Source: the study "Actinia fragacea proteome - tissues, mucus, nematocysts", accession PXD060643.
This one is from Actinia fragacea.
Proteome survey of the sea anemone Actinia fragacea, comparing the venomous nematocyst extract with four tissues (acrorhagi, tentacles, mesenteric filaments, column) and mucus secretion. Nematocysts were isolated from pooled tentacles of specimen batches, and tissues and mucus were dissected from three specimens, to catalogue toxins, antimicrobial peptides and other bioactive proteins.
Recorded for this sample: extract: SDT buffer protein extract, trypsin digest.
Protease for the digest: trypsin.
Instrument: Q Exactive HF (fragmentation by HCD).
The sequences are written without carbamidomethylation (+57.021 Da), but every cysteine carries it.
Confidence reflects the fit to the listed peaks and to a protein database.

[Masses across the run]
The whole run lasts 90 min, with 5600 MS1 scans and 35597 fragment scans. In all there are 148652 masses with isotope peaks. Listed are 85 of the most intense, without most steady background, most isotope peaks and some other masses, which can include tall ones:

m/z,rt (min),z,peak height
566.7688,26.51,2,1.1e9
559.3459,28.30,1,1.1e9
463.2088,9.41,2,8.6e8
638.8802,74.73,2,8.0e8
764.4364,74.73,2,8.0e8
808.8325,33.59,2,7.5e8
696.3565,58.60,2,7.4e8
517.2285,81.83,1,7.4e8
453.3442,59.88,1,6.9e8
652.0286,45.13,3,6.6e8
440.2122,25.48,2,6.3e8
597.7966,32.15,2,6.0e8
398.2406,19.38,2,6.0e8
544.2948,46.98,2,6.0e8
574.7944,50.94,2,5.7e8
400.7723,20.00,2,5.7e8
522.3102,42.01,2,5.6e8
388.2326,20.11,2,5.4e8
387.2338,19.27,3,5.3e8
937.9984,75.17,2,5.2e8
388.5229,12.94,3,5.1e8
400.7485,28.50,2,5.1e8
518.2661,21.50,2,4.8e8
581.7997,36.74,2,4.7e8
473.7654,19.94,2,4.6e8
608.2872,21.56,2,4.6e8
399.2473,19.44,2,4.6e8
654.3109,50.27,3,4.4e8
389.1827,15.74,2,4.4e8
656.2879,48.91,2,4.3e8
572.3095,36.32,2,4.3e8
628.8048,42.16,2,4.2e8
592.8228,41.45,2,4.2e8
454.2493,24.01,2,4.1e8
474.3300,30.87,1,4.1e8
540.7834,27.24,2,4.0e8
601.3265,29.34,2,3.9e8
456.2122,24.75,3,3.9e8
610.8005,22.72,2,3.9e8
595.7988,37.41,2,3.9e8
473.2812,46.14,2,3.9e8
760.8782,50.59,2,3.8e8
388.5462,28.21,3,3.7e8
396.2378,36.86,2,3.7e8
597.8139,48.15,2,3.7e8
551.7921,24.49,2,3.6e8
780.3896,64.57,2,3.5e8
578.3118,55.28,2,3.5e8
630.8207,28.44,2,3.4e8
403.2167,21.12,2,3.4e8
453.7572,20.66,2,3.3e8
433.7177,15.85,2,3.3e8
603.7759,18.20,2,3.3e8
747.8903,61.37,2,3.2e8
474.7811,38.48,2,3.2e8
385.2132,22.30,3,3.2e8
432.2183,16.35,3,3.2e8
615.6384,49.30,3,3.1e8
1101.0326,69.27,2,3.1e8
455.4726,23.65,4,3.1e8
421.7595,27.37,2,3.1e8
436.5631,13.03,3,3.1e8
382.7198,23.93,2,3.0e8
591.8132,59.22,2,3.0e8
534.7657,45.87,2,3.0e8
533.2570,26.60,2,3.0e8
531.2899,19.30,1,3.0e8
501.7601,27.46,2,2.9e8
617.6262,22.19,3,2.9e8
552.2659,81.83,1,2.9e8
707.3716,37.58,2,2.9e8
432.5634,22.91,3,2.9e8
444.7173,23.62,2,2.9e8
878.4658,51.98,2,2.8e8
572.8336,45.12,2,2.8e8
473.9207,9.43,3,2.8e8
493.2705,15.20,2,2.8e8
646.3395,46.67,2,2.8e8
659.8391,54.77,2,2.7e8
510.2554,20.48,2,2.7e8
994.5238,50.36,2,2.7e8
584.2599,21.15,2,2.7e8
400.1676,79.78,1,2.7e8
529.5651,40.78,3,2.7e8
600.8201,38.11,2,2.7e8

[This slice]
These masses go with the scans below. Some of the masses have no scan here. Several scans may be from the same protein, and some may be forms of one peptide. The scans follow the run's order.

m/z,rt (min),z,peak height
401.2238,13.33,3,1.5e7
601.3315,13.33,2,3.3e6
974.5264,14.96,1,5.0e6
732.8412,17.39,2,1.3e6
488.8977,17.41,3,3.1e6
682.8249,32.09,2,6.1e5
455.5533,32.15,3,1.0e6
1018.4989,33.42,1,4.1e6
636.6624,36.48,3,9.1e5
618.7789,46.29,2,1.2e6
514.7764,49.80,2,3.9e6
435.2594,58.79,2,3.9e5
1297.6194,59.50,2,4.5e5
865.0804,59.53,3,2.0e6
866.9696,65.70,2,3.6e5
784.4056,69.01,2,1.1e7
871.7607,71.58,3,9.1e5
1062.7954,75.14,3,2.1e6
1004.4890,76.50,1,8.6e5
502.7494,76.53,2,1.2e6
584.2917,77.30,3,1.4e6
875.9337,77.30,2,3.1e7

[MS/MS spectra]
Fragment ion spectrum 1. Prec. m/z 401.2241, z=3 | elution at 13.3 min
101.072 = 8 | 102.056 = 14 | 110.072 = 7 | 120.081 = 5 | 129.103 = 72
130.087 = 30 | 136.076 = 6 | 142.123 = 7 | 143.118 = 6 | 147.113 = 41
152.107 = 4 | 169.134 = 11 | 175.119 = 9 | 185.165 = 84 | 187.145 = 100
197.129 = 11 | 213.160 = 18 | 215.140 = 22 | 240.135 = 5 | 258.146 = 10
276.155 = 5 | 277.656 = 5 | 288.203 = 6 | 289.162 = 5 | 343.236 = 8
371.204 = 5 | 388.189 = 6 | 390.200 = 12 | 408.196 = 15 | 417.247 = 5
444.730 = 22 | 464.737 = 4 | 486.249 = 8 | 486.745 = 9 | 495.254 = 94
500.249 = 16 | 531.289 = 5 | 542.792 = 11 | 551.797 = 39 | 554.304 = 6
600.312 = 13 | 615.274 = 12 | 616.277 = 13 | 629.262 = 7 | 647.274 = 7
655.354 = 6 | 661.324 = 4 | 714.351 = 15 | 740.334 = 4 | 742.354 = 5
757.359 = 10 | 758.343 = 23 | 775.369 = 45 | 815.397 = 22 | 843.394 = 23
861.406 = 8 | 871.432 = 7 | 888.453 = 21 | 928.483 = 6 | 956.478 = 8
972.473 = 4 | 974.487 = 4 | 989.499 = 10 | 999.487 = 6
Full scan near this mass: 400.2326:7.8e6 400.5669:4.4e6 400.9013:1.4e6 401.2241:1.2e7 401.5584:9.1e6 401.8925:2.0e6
Annotation:
m/z 147.113: y1
m/z 276.155: y2
m/z 390.200: y3
m/z 661.324: y5
m/z 775.369: y6
m/z 388.189: y6(2+)
m/z 888.453: y7
m/z 444.730: y7(2+)
m/z 989.499: y8
m/z 495.254: y8(2+)
m/z 551.797: y9(2+)
m/z 213.160: b2
m/z 129.103: y1-H2O
m/z 130.087: y1-NH3
m/z 258.146: y2-H2O
m/z 757.359: y6-H2O
m/z 758.343: y6-NH3
m/z 871.432: y7-NH3
m/z 972.473: y8-NH3
m/z 486.249: y8-H2O(2+)
m/z 486.745: y8-NH3(2+)
m/z 542.792: y9-H2O(2+)
m/z 185.165: a2
m/z 187.145: internal LT-CO
m/z 197.129: internal LT-H2O
m/z 215.140: internal LT
m/z 102.056: immonium E
Peptide: VLTINRDNEK (prob. 99%)

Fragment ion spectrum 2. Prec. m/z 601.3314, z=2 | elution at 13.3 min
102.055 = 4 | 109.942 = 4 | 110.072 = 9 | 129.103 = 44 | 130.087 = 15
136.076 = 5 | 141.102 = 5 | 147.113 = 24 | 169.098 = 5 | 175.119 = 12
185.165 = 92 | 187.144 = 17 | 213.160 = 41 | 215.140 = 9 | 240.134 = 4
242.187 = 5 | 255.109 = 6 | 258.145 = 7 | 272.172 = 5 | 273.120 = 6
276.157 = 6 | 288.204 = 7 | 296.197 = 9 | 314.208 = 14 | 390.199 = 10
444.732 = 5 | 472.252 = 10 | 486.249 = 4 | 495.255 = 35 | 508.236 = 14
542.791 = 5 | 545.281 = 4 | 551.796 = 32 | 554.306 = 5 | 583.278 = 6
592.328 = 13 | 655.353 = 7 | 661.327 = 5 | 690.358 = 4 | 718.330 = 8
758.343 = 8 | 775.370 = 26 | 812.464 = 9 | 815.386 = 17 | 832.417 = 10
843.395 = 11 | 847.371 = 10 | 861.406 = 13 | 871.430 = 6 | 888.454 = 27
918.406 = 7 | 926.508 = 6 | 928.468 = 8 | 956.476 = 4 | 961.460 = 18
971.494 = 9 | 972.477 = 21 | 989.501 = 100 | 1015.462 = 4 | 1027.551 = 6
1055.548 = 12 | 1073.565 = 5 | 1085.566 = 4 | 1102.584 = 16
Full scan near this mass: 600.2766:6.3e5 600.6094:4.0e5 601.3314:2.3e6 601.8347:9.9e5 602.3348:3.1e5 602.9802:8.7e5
Same neutral mass as scan 1, in a different charge state and at about the same time. Recurring here: scan 1's y3, y5, y6, y7, y7(2+), y8, y8(2+) and y9(2+).
Annotation:
m/z 147.113: y1
m/z 276.157: y2
m/z 390.199: y3
m/z 661.327: y5
m/z 775.370: y6
m/z 888.454: y7
m/z 444.732: y7(2+)
m/z 989.501: y8
m/z 495.255: y8(2+)
m/z 1102.584: y9
m/z 551.796: y9(2+)
m/z 213.160: b2
m/z 314.208: b3
m/z 812.464: b7
m/z 926.508: b8
m/z 1055.548: b9
m/z 129.103: y1-H2O
m/z 130.087: y1-NH3
m/z 258.145: y2-H2O
m/z 758.343: y6-NH3
m/z 871.430: y7-NH3
m/z 971.494: y8-H2O
m/z 972.477: y8-NH3
m/z 486.249: y8-H2O(2+)
m/z 1085.566: y9-NH3
m/z 542.791: y9-H2O(2+)
m/z 296.197: b3-H2O
m/z 185.165: a2
m/z 1027.551: a9
m/z 592.328: parent-H2O(2+)
m/z 187.144: internal LT-CO
m/z 215.140: internal LT
m/z 102.055: immonium E
Peptide: VLTINRDNEK (prob. 99%)
Probably mixed in: NGTICTHELR [z=2] - y1 175.119, b3 273.120, y2 288.204, y4 554.306, y5 655.353, y6 815.386, y7 928.468

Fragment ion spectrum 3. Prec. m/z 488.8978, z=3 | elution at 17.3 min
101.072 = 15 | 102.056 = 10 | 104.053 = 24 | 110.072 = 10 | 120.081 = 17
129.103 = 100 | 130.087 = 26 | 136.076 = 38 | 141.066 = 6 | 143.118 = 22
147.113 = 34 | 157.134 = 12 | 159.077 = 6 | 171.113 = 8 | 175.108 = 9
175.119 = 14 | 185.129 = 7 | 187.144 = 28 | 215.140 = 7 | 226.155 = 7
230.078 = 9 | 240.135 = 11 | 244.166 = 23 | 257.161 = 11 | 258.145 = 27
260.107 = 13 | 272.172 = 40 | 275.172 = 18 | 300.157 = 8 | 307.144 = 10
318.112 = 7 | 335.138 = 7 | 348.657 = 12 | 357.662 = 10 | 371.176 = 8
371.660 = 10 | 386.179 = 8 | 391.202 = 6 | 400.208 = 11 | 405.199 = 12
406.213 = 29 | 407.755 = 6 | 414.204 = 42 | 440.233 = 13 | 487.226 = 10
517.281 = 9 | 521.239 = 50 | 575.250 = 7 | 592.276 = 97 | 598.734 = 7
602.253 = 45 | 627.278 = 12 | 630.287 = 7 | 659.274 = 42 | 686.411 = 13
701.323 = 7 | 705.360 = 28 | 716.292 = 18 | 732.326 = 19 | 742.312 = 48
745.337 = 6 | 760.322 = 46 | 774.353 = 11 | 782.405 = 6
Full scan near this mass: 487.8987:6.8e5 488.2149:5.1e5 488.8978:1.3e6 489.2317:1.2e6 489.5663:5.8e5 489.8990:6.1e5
Annotation: nothing assigned
Peptide: unassigned

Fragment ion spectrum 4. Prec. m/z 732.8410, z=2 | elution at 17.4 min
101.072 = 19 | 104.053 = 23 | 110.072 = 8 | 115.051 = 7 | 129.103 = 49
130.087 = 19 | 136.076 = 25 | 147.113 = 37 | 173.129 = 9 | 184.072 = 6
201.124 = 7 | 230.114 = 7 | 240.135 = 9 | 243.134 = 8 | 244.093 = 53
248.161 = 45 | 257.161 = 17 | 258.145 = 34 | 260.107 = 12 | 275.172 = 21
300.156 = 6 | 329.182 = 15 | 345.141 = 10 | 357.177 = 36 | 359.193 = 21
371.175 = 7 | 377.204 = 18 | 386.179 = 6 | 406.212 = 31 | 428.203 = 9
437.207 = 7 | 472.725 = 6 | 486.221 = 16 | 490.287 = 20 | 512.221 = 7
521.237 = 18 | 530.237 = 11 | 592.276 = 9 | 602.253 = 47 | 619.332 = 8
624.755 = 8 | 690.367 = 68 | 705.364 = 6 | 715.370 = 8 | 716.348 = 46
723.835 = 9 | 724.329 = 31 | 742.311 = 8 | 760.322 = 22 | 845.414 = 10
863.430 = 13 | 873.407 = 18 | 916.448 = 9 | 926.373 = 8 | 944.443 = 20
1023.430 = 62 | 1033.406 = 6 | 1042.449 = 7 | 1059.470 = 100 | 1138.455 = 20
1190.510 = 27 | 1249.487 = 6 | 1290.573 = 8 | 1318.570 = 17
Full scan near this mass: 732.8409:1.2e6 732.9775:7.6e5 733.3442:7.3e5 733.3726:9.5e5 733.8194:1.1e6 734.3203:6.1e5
Annotation: nothing assigned
Peptide: unidentified

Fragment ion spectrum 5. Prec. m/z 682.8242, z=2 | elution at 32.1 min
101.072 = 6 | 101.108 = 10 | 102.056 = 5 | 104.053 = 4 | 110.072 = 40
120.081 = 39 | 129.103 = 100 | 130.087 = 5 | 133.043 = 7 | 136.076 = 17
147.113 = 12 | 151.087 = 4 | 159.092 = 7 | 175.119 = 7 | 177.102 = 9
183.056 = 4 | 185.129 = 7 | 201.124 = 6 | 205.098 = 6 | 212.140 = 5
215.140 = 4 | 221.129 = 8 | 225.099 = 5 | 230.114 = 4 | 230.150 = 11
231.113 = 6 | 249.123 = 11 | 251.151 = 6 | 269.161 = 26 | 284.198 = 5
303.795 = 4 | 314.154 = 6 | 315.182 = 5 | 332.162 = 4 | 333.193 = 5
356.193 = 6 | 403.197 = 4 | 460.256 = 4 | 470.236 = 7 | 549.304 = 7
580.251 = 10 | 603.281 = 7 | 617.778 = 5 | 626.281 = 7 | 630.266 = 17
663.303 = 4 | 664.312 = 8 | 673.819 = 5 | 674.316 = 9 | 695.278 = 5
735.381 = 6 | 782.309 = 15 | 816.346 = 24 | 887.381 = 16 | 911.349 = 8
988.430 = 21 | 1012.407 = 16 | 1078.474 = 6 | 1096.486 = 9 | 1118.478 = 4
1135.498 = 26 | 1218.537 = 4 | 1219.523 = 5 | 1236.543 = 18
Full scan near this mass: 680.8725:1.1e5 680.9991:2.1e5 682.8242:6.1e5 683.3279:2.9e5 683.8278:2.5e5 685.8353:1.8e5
Annotation:
m/z 269.161: y2
m/z 356.193: y3
m/z 470.236: y4
m/z 630.266: y5
m/z 816.346: y6
m/z 887.381: y7
m/z 988.430: y8
m/z 1135.498: y9
m/z 1236.543: y10
m/z 230.150: b2
m/z 549.304: b5
m/z 735.381: b6
m/z 1096.486: b9
m/z 251.151: y2-H2O
m/z 1118.478: y9-NH3
m/z 1218.537: y10-H2O
m/z 1219.523: y10-NH3
m/z 212.140: b2-H2O
m/z 460.256: b4-H2O
m/z 1078.474: b9-H2O
m/z 101.108: a1
m/z 673.819: parent-H2O(2+)
m/z 674.316: parent-NH3(2+)
m/z 221.129: internal TF-CO
m/z 225.099: internal SH
m/z 231.113: internal TF-H2O
m/z 249.123: internal TF
m/z 110.072: immonium H
m/z 120.081: immonium F
m/z 133.043: immonium C(cam)
m/z 159.092: immonium W
Peptide: KTFTAWCNSHL (prob. 99%)

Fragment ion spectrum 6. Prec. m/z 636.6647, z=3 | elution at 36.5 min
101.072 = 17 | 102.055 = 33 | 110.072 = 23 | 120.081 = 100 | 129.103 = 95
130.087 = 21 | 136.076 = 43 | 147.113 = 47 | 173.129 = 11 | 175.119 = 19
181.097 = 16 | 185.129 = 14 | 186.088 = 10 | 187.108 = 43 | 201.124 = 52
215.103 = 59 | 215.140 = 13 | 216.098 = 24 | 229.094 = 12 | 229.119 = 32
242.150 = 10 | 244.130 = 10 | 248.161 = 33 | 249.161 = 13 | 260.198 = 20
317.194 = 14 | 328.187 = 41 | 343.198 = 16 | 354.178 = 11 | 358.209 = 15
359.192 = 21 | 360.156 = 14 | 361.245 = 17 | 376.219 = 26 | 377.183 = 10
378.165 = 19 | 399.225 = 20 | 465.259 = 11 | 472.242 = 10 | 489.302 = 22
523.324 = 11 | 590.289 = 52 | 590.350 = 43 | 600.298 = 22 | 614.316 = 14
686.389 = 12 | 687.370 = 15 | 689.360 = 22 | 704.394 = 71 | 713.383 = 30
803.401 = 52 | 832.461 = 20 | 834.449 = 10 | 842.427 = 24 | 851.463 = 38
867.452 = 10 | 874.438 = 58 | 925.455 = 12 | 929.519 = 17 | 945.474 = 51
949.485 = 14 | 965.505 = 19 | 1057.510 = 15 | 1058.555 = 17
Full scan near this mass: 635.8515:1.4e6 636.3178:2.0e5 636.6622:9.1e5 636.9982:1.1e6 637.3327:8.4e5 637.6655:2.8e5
Annotation:
m/z 147.113: y1
m/z 248.161: y2
m/z 376.219: y3
m/z 489.302: y4
m/z 590.350: y5
m/z 704.394: y6
m/z 851.463: y7
m/z 965.505: y8
m/z 229.119: b2
m/z 472.242: b4
m/z 600.298: b6
m/z 713.383: b7
m/z 842.427: b8
m/z 1057.510: b10
m/z 129.103: y1-H2O
m/z 130.087: y1-NH3
m/z 358.209: y3-H2O
m/z 359.192: y3-NH3
m/z 686.389: y6-H2O
m/z 687.370: y6-NH3
m/z 925.455: b9-H2O
m/z 201.124: a2
m/z 185.129: internal AL
m/z 215.140: internal TL
m/z 216.098: internal TN
m/z 242.150: internal LQ
m/z 244.130: internal DK
m/z 343.198: internal TLQ
m/z 101.072: immonium Q
m/z 102.055: immonium E
m/z 120.081: immonium F
Peptide: VEDKGALETNFNTLQTK (prob. 99%)

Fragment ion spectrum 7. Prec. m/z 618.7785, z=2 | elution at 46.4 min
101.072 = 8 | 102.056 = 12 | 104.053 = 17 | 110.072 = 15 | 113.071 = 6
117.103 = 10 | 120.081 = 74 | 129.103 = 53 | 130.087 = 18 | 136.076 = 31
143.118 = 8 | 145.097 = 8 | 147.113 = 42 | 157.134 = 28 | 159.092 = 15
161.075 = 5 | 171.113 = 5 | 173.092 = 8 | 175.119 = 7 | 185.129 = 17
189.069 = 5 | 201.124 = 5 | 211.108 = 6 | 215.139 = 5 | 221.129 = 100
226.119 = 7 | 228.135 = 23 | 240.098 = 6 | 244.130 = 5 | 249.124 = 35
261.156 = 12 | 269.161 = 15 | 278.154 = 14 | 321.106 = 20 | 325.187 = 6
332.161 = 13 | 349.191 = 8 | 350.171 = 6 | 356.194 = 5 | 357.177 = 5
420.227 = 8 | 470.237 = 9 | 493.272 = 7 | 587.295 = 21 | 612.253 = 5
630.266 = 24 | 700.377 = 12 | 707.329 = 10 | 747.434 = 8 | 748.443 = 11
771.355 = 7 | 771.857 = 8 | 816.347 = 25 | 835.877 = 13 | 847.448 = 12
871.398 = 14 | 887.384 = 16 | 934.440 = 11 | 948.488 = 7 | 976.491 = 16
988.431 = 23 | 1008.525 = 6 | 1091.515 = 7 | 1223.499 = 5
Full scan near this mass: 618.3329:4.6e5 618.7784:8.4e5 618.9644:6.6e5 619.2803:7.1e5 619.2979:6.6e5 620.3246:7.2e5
Relative to scan 5, the neutral mass is about 128.09 Da lighter. Shared peaks include scan 5's y2, y3, y4, y5, y6, y7 and y8.
Annotation:
m/z 269.161: y2
m/z 356.194: y3
m/z 470.237: y4
m/z 630.266: y5
m/z 816.347: y6
m/z 887.384: y7
m/z 988.431: y8
m/z 249.124: b2
m/z 350.171: b3
m/z 612.253: y5-H2O
m/z 332.161: b3-H2O
m/z 221.129: a2
m/z 110.072: immonium H
m/z 120.081: immonium F
m/z 159.092: immonium W
Peptide: TFTAWCNSHL (prob. 99%)

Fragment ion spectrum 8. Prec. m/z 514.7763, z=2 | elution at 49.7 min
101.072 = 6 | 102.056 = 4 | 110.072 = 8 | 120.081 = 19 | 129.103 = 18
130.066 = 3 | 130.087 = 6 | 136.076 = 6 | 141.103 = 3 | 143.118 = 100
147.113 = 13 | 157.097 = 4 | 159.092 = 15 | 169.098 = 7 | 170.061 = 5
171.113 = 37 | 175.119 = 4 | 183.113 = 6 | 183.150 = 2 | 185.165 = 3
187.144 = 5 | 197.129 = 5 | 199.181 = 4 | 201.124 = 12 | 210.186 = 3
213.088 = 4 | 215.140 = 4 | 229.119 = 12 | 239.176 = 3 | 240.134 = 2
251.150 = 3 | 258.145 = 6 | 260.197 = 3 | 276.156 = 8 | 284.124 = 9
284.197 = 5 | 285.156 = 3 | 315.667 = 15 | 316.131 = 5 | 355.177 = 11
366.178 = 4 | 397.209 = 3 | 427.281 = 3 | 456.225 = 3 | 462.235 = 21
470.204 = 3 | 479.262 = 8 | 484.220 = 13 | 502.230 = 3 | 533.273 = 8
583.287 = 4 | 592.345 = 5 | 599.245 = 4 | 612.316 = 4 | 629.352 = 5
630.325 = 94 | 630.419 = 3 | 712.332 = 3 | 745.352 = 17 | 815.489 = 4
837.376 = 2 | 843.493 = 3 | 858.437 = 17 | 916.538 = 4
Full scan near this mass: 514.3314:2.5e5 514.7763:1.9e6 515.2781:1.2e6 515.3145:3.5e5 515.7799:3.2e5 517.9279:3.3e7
Annotation:
m/z 147.113: y1
m/z 276.156: y2
m/z 462.235: y3
m/z 533.273: y4
m/z 630.325: y5
m/z 315.667: y5(2+)
m/z 745.352: y6
m/z 858.437: y7
m/z 171.113: b2
m/z 284.197: b3
m/z 129.103: y1-H2O
m/z 130.087: y1-NH3
m/z 258.145: y2-H2O
m/z 612.316: y5-H2O
m/z 143.118: a2
m/z 141.103: internal PA-CO
m/z 169.098: internal PA
m/z 201.124: internal LD-CO
m/z 213.088: internal DP
m/z 229.119: internal LD
m/z 284.124: internal DPA
m/z 316.131: internal WE
m/z 355.177: internal PAW
m/z 397.209: internal LDPA
m/z 470.204: internal DPAW
m/z 484.220: internal PAWE
m/z 102.056: immonium E
m/z 159.092: immonium W
Peptide: GLLDPAWEK (prob. 99%)

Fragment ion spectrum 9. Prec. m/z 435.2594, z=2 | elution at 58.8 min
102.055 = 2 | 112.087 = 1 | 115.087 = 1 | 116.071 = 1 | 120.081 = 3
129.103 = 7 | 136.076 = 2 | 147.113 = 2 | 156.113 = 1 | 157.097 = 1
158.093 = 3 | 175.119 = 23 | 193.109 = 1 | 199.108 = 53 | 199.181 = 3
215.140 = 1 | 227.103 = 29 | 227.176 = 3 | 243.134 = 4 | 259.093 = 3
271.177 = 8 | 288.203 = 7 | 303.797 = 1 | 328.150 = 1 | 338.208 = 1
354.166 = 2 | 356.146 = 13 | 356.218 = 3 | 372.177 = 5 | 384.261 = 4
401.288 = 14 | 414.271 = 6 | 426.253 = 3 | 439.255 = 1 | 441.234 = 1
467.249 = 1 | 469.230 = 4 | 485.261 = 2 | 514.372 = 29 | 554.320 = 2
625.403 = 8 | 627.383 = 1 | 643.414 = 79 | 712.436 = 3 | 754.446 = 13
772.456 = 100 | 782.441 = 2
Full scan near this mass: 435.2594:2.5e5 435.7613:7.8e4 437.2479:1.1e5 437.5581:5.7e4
Annotation:
m/z 175.119: y1
m/z 288.203: y2
m/z 401.288: y3
m/z 259.093: b2
m/z 372.177: b3
m/z 469.230: b4
m/z 158.093: y1-NH3
m/z 271.177: y2-NH3
m/z 384.261: y3-NH3
m/z 354.166: b3-H2O
m/z 102.055: a1
m/z 441.234: a4
m/z 426.253: parent-H2O(2+)
m/z 112.087: immonium R-NH3
Peptide: EELPLIR (prob. 65%)

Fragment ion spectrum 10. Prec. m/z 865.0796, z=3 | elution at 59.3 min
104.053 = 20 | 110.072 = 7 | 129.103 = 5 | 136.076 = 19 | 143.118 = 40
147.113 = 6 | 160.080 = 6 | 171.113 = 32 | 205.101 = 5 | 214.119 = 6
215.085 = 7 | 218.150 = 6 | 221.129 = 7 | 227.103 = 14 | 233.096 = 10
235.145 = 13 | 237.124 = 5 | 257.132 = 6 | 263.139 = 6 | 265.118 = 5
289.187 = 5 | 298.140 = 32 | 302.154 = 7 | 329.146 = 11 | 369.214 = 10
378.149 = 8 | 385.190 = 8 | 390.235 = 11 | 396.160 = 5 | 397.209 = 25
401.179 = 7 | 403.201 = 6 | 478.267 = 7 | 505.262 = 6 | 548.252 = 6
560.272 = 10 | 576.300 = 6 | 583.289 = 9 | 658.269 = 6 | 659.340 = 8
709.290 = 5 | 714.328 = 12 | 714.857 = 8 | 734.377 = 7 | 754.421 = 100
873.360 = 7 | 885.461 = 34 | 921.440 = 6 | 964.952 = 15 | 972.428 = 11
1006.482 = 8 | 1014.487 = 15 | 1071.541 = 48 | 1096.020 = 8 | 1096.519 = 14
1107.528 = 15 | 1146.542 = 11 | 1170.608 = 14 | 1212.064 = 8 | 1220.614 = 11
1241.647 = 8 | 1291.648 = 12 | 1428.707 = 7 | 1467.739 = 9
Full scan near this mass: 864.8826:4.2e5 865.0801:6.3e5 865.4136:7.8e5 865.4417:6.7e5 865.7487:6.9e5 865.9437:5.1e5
Annotation:
m/z 147.113: y1
m/z 218.150: y2
m/z 289.187: y3
m/z 390.235: y4
m/z 505.262: y5
m/z 576.300: y6
m/z 1006.482: y10
m/z 1107.528: y11
m/z 1220.614: y12
m/z 1291.648: y13
m/z 1428.707: y14
m/z 714.857: y14(2+)
m/z 921.440: y17(2+)
m/z 964.952: y18(2+)
m/z 1014.487: y19(2+)
m/z 1096.020: y20(2+)
m/z 1146.542: y21(2+)
m/z 1212.064: y22(2+)
m/z 171.113: b2
m/z 302.154: b3
m/z 403.201: b4
m/z 129.103: y1-H2O
m/z 385.190: b4-H2O
m/z 548.252: b5-H2O
m/z 143.118: a2
m/z 378.149: internal MTY-H2O
m/z 396.160: internal MTY
m/z 104.053: immonium M
m/z 110.072: immonium H
m/z 136.076: immonium Y
m/z 1096.519: y20(2+) M+1
Peptide: AVMTYVSSYYHALTSSQQADTAAK (prob. 99%)

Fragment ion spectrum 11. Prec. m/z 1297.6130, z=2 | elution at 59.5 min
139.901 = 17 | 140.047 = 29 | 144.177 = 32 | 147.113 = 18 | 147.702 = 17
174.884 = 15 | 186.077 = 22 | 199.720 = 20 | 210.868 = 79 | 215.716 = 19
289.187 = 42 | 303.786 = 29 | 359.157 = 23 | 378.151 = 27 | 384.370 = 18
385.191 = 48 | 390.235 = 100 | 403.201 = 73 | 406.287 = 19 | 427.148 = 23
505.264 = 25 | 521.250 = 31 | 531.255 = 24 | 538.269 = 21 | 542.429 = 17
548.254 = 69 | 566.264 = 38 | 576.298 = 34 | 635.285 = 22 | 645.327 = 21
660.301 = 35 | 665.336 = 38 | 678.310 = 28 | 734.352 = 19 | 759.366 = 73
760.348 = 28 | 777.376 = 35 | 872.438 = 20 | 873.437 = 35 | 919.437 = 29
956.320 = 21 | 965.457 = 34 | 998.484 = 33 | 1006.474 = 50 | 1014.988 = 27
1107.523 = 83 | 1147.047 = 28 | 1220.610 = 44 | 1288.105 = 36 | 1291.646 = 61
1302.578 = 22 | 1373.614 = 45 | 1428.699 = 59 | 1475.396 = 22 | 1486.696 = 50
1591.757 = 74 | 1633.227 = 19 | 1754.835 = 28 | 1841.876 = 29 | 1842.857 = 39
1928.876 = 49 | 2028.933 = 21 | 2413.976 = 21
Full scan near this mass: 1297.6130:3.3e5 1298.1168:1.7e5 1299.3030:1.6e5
Annotation:
m/z 147.113: y1
m/z 289.187: y3
m/z 390.235: y4
m/z 505.264: y5
m/z 576.298: y6
m/z 919.437: y9
m/z 1006.474: y10
m/z 1107.523: y11
m/z 1220.610: y12
m/z 1291.646: y13
m/z 1428.699: y14
m/z 1591.757: y15
m/z 1754.835: y16
m/z 1841.876: y17
m/z 1928.876: y18
m/z 403.201: b4
m/z 566.264: b5
m/z 665.336: b6
m/z 1302.578: b11
m/z 1373.614: b12
m/z 1486.696: b13
m/z 385.191: b4-H2O
m/z 548.254: b5-H2O
m/z 734.352: b7-H2O
m/z 678.310: b12-H2O(2+)
m/z 538.269: a5
m/z 1288.105: parent-H2O(2+)
m/z 359.157: internal ADTA
Peptide: AVMTYVSSYYHALTSSQQADTAAK isolated at M+1 (prob. 90%)

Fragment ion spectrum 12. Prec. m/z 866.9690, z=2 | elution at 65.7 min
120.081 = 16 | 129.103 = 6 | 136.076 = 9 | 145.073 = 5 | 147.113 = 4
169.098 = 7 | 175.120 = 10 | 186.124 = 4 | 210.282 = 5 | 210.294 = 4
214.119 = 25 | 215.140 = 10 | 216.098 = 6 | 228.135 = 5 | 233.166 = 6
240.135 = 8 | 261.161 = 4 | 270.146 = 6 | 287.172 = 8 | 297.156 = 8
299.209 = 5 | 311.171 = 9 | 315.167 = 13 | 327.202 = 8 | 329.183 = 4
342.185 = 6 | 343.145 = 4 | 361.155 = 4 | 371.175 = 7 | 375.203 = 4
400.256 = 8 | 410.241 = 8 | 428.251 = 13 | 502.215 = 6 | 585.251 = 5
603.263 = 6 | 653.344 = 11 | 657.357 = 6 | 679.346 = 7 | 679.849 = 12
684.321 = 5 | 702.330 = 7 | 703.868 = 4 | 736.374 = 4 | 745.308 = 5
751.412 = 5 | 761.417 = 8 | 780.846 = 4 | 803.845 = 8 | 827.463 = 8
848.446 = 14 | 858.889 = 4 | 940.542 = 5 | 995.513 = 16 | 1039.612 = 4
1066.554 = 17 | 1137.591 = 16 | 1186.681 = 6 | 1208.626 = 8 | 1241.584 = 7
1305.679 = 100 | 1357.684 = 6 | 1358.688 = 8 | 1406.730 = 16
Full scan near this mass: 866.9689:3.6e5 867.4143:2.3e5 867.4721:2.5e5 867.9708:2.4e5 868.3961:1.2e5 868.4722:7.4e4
Annotation:
m/z 175.120: y1
m/z 761.417: y7
m/z 848.446: y8
m/z 995.513: y9
m/z 1066.554: y10
m/z 1137.591: y11
m/z 1208.626: y12
m/z 1305.679: y13
m/z 653.344: y13(2+)
m/z 1406.730: y14
m/z 703.868: y14(2+)
m/z 214.119: b3
m/z 327.202: b4
m/z 428.251: b5
m/z 751.412: y15-H2O(2+)
m/z 410.241: b5-H2O
m/z 186.124: a3
m/z 299.209: a4
m/z 400.256: a5
m/z 169.098: internal PA
m/z 215.140: internal LT
m/z 240.135: internal PAA
m/z 270.146: internal TPA
m/z 311.171: internal PAAA
m/z 120.081: immonium F
Peptide: GGVLTPAAAFSGTSLIDR (prob. 99%)

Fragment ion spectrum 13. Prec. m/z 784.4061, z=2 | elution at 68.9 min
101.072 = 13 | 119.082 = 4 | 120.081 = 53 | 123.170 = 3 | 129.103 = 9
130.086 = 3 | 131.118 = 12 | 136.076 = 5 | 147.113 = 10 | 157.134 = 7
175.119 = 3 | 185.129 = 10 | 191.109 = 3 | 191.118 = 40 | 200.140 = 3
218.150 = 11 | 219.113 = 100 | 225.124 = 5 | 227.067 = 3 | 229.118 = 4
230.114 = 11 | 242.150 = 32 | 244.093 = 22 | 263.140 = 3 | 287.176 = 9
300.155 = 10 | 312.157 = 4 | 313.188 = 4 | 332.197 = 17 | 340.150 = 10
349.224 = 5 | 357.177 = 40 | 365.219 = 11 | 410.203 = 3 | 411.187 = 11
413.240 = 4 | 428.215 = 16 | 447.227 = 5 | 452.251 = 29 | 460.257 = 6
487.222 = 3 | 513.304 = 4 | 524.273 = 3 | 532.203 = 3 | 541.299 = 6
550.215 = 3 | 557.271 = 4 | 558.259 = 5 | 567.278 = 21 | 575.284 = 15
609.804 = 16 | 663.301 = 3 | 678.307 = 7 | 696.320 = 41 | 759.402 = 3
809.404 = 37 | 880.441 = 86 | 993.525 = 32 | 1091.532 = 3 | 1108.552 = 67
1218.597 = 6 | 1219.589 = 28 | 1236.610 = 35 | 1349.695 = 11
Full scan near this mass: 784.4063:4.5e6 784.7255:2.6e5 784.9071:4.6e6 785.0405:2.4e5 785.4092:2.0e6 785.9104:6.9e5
Annotation:
m/z 147.113: y1
m/z 218.150: y2
m/z 365.219: y3
m/z 452.251: y4
m/z 567.278: y5
m/z 696.320: y6
m/z 809.404: y7
m/z 880.441: y8
m/z 993.525: y9
m/z 1108.552: y10
m/z 1236.610: y11
m/z 1349.695: y12
m/z 219.113: b2
m/z 332.197: b3
m/z 460.257: b4
m/z 575.284: b5
m/z 759.402: b7
m/z 129.103: y1-H2O
m/z 130.086: y1-NH3
m/z 200.140: y2-H2O
m/z 678.307: y6-H2O
m/z 1091.532: y10-NH3
m/z 1218.597: y11-H2O
m/z 1219.589: y11-NH3
m/z 609.804: y11-H2O(2+)
m/z 557.271: b5-H2O
m/z 558.259: b5-NH3
m/z 191.118: a2
m/z 157.134: internal AI-CO
m/z 185.129: internal AI
m/z 229.118: internal DI
m/z 242.150: internal IQ
m/z 244.093: internal QD
m/z 300.155: internal DIA
m/z 313.188: internal AIQ
m/z 357.177: internal IQD
m/z 413.240: internal DIAI
m/z 428.215: internal AIQD
m/z 101.072: immonium Q
m/z 120.081: immonium F
Peptide: FAIQDIAIEDSFAK (prob. 99%)

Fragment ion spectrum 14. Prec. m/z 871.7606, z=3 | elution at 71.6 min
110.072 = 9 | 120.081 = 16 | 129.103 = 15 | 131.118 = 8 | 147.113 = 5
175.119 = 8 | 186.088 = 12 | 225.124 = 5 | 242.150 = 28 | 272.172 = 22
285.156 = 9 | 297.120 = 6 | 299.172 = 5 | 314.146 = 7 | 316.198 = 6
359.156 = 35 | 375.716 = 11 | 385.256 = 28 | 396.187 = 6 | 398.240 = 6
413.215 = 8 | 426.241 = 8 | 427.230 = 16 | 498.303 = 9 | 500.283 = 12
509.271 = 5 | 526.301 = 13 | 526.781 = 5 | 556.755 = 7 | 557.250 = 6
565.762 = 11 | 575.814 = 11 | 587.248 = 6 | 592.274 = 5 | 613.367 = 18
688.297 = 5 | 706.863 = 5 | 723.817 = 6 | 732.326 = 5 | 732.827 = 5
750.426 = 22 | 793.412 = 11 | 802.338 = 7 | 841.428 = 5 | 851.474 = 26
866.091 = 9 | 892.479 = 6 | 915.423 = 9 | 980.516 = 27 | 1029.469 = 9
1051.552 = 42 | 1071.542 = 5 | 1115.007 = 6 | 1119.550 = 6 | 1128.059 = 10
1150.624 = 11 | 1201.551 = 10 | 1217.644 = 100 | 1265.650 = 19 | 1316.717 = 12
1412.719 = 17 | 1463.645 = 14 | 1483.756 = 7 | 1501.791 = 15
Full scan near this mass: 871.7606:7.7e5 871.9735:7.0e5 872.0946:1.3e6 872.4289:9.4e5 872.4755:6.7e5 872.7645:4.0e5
Annotation: nothing assigned
Peptide: not identified

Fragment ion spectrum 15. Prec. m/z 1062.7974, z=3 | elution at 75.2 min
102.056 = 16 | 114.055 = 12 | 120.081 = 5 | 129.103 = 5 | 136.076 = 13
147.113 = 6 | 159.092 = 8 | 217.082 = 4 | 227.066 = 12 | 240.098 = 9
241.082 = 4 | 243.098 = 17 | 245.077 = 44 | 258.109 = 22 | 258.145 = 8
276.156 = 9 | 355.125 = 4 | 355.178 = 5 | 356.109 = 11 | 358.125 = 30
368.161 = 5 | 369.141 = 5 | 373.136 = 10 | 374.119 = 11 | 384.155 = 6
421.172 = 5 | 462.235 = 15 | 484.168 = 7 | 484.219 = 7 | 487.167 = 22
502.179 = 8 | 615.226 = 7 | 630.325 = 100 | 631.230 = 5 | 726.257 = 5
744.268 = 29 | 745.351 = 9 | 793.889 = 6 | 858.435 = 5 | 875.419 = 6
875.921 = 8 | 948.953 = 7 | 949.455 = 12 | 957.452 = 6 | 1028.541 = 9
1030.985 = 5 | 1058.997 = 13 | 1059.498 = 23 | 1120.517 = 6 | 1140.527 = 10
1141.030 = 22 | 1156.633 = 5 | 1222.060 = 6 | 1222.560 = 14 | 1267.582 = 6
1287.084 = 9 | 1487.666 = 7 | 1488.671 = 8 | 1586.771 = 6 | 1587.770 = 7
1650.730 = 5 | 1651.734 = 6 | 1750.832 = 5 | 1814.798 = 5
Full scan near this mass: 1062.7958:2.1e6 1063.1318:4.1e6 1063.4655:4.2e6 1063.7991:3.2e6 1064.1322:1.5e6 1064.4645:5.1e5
Compared with scan 8, the neutral mass is about 2157.83 Da heavier. Recurring here: scan 8's y1, y2, y3, y5, y6 and y7.
Annotation:
m/z 147.113: y1
m/z 276.156: y2
m/z 462.235: y3
m/z 630.325: y5
m/z 745.351: y6
m/z 858.435: y7
m/z 1028.541: y9
m/z 1156.633: y10
m/z 1586.771: y14
m/z 793.889: y14(2+)
m/z 875.419: y15(2+)
m/z 948.953: y16(2+)
m/z 1058.997: y18(2+)
m/z 1140.527: y19(2+)
m/z 1222.060: y20(2+)
m/z 114.055: b1
m/z 243.098: b2
m/z 358.125: b3
m/z 487.167: b4
m/z 615.226: b5
m/z 744.268: b6
m/z 129.103: y1-H2O
m/z 258.145: y2-H2O
m/z 726.257: b6-H2O
m/z 217.082: internal ED-CO
m/z 227.066: internal ED-H2O
m/z 240.098: internal EQ-H2O
m/z 245.077: internal ED
m/z 258.109: internal EQ
m/z 355.125: internal DEQ-H2O
m/z 355.178: internal PAW
m/z 356.109: internal EDE-H2O
m/z 368.161: internal GYF
m/z 373.136: internal DEQ
m/z 374.119: internal EDE
m/z 384.155: internal YYG
m/z 421.172: internal QEY
m/z 484.219: internal PAWE
m/z 502.179: internal EDEQ
m/z 102.056: immonium E
m/z 120.081: immonium F
m/z 136.076: immonium Y
m/z 159.092: immonium W
m/z 875.921: y15(2+) M+1
m/z 949.455: y16(2+) M+1
m/z 1059.498: y18(2+) M+1
m/z 1141.030: y19(2+) M+1
m/z 1222.560: y20(2+) M+1
m/z 1587.770: y14 M+1
Peptide: (+42.01)-AEDEQEYYGYFYGEEDKGLLDPAWEK (prob. 99%)

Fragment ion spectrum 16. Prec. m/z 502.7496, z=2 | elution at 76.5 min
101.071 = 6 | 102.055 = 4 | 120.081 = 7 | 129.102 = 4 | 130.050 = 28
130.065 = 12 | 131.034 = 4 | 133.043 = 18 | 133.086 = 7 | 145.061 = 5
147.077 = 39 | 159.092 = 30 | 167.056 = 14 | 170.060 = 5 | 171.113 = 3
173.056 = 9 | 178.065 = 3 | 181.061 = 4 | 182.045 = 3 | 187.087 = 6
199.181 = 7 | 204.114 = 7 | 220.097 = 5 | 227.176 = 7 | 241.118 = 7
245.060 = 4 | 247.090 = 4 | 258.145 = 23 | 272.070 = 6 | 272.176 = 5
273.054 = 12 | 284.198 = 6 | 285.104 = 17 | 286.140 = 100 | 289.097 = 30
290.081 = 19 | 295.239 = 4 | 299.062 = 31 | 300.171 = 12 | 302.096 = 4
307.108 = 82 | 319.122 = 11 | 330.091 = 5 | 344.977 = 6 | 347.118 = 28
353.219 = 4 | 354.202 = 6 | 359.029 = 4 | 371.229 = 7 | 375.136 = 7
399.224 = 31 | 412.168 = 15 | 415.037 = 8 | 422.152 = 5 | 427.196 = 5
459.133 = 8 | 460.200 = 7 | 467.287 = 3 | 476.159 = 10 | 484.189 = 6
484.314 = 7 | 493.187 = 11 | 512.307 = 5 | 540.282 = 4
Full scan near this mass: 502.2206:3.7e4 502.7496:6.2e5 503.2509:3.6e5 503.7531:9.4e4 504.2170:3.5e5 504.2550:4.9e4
Annotation:
m/z 147.077: y1
m/z 307.108: y2
m/z 493.187: y3
m/z 173.056: b2
m/z 286.140: b3
m/z 399.224: b4
m/z 512.307: b5
m/z 130.050: y1-NH3
m/z 289.097: y2-H2O
m/z 290.081: y2-NH3
m/z 476.159: y3-NH3
m/z 145.061: a2
m/z 258.145: a3
m/z 371.229: a4
m/z 484.314: a5
m/z 171.113: internal GL
m/z 199.181: internal LL-CO
m/z 227.176: internal LL
m/z 272.176: internal LW-CO
m/z 284.198: internal GLL
m/z 300.171: internal LW
m/z 319.122: internal WC-CO
m/z 347.118: internal WC
m/z 460.200: internal LWC
m/z 101.071: immonium Q
m/z 133.043: immonium C(cam)
m/z 159.092: immonium W
Peptide: DGLLLWCQ (prob. 99%)

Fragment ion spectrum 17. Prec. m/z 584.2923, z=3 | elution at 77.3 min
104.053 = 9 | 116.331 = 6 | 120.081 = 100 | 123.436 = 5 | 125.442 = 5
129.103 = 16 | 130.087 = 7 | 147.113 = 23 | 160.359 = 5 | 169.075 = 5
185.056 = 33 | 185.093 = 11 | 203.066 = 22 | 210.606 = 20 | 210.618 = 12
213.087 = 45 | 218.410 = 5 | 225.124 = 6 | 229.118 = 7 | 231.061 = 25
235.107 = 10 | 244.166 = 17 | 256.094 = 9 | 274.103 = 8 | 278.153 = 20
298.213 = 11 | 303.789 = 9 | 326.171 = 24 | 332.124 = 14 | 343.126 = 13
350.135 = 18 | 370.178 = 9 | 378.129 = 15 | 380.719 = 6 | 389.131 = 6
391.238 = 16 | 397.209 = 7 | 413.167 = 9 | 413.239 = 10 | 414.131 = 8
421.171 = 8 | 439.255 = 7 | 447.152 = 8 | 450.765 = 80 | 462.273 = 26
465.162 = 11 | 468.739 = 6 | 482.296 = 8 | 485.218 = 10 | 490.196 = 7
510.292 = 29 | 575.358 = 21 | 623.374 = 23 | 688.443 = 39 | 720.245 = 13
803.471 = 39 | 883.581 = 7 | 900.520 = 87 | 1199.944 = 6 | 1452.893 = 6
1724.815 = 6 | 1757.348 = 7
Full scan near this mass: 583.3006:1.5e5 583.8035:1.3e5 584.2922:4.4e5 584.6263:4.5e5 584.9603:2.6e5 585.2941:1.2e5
Annotation:
m/z 147.113: y1
m/z 278.153: y2
m/z 391.238: y3
m/z 462.273: y4
m/z 575.358: y5
m/z 688.443: y6
m/z 803.471: y7
m/z 900.520: y8
m/z 450.765: y8(2+)
m/z 231.061: b2
m/z 378.129: b3
m/z 465.162: b4
m/z 129.103: y1-H2O
m/z 130.087: y1-NH3
m/z 447.152: b4-H2O
m/z 720.245: b7-H2O
m/z 203.066: a2
m/z 350.135: a3
m/z 185.093: internal PD-CO
m/z 213.087: internal PD
m/z 229.118: internal DI
m/z 235.107: internal FS
m/z 256.094: internal SDA-H2O
m/z 274.103: internal SDA
m/z 298.213: internal ILA
m/z 326.171: internal LPD
m/z 413.239: internal DILA
m/z 421.171: internal FSDA
m/z 439.255: internal LPDI
m/z 510.292: internal PDILA
m/z 623.374: internal PDILAL
m/z 104.053: immonium M
m/z 120.081: immonium F
Peptide: DDFSDASLPDILALMK (prob. 99%)

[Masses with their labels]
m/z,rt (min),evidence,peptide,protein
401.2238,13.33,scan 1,VLTINRDNEK,Alpha-actinin-1-like (A0A6P8HXB0)
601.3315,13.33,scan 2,VLTINRDNEK,Alpha-actinin-1-like (A0A6P8HXB0)
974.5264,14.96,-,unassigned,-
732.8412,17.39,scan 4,unassigned,-
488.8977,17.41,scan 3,unassigned,-
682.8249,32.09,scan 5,KTFTAWCNSHL,Alpha-actinin-1-like (A0A6P8HXB0)
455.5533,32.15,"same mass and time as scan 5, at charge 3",KTFTAWCNSHL,Alpha-actinin-1-like (A0A6P8HXB0)
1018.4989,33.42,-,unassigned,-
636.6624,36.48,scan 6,VEDKGALETNFNTLQTK,Alpha-actinin-1-like (A0A6P8HXB0)
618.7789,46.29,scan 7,TFTAWCNSHL,Alpha-actinin-1-like (A0A6P8HXB0)
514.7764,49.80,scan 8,GLLDPAWEK,Alpha-actinin-1-like (A0A6P8HXB0)
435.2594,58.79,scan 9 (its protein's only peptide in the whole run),EELPLIR (uncertain),"Uncharacterized protein LOC116302904 (A0A6P8IP74), if the peptide is right (rests on one peptide)"
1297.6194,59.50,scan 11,AVMTYVSSYYHALTSSQQADTAAK isolated at M+1,Alpha-actinin-1-like (A0A6P8HXB0)
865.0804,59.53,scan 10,AVMTYVSSYYHALTSSQQADTAAK,Alpha-actinin-1-like (A0A6P8HXB0)
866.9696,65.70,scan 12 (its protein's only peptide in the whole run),GGVLTPAAAFSGTSLIDR,Saccharopine dehydrogenase-like oxidoreductase (A0A6P8HSK2) (rests on one peptide)
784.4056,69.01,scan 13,FAIQDIAIEDSFAK,Alpha-actinin-1-like (A0A6P8HXB0)
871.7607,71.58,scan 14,unassigned,-
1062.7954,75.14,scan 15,(+42.01)-AEDEQEYYGYFYGEEDKGLLDPAWEK,Alpha-actinin-1-like (A0A6P8HXB0)
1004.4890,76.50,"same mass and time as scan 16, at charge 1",DGLLLWCQ,Alpha-actinin-1-like (A0A6P8HXB0)
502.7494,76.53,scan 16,DGLLLWCQ,Alpha-actinin-1-like (A0A6P8HXB0)
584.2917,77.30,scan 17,DDFSDASLPDILALMK,Alpha-actinin-1-like (A0A6P8HXB0)
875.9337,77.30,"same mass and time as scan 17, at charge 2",DDFSDASLPDILALMK,Alpha-actinin-1-like (A0A6P8HXB0)

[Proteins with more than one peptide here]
- Scans 1, 2, 5, 6, 7, 8, 10, 11, 13, 15, 16 and 17: 10 peptides of Alpha-actinin-1-like (LOC116297027, A0A6P8HXB0, Actinia tenebrosa). These scans cover residues 2-27, 31-41, 129-150, 232-255, 260-269, 323-339 and 415-430 of its 880 residues.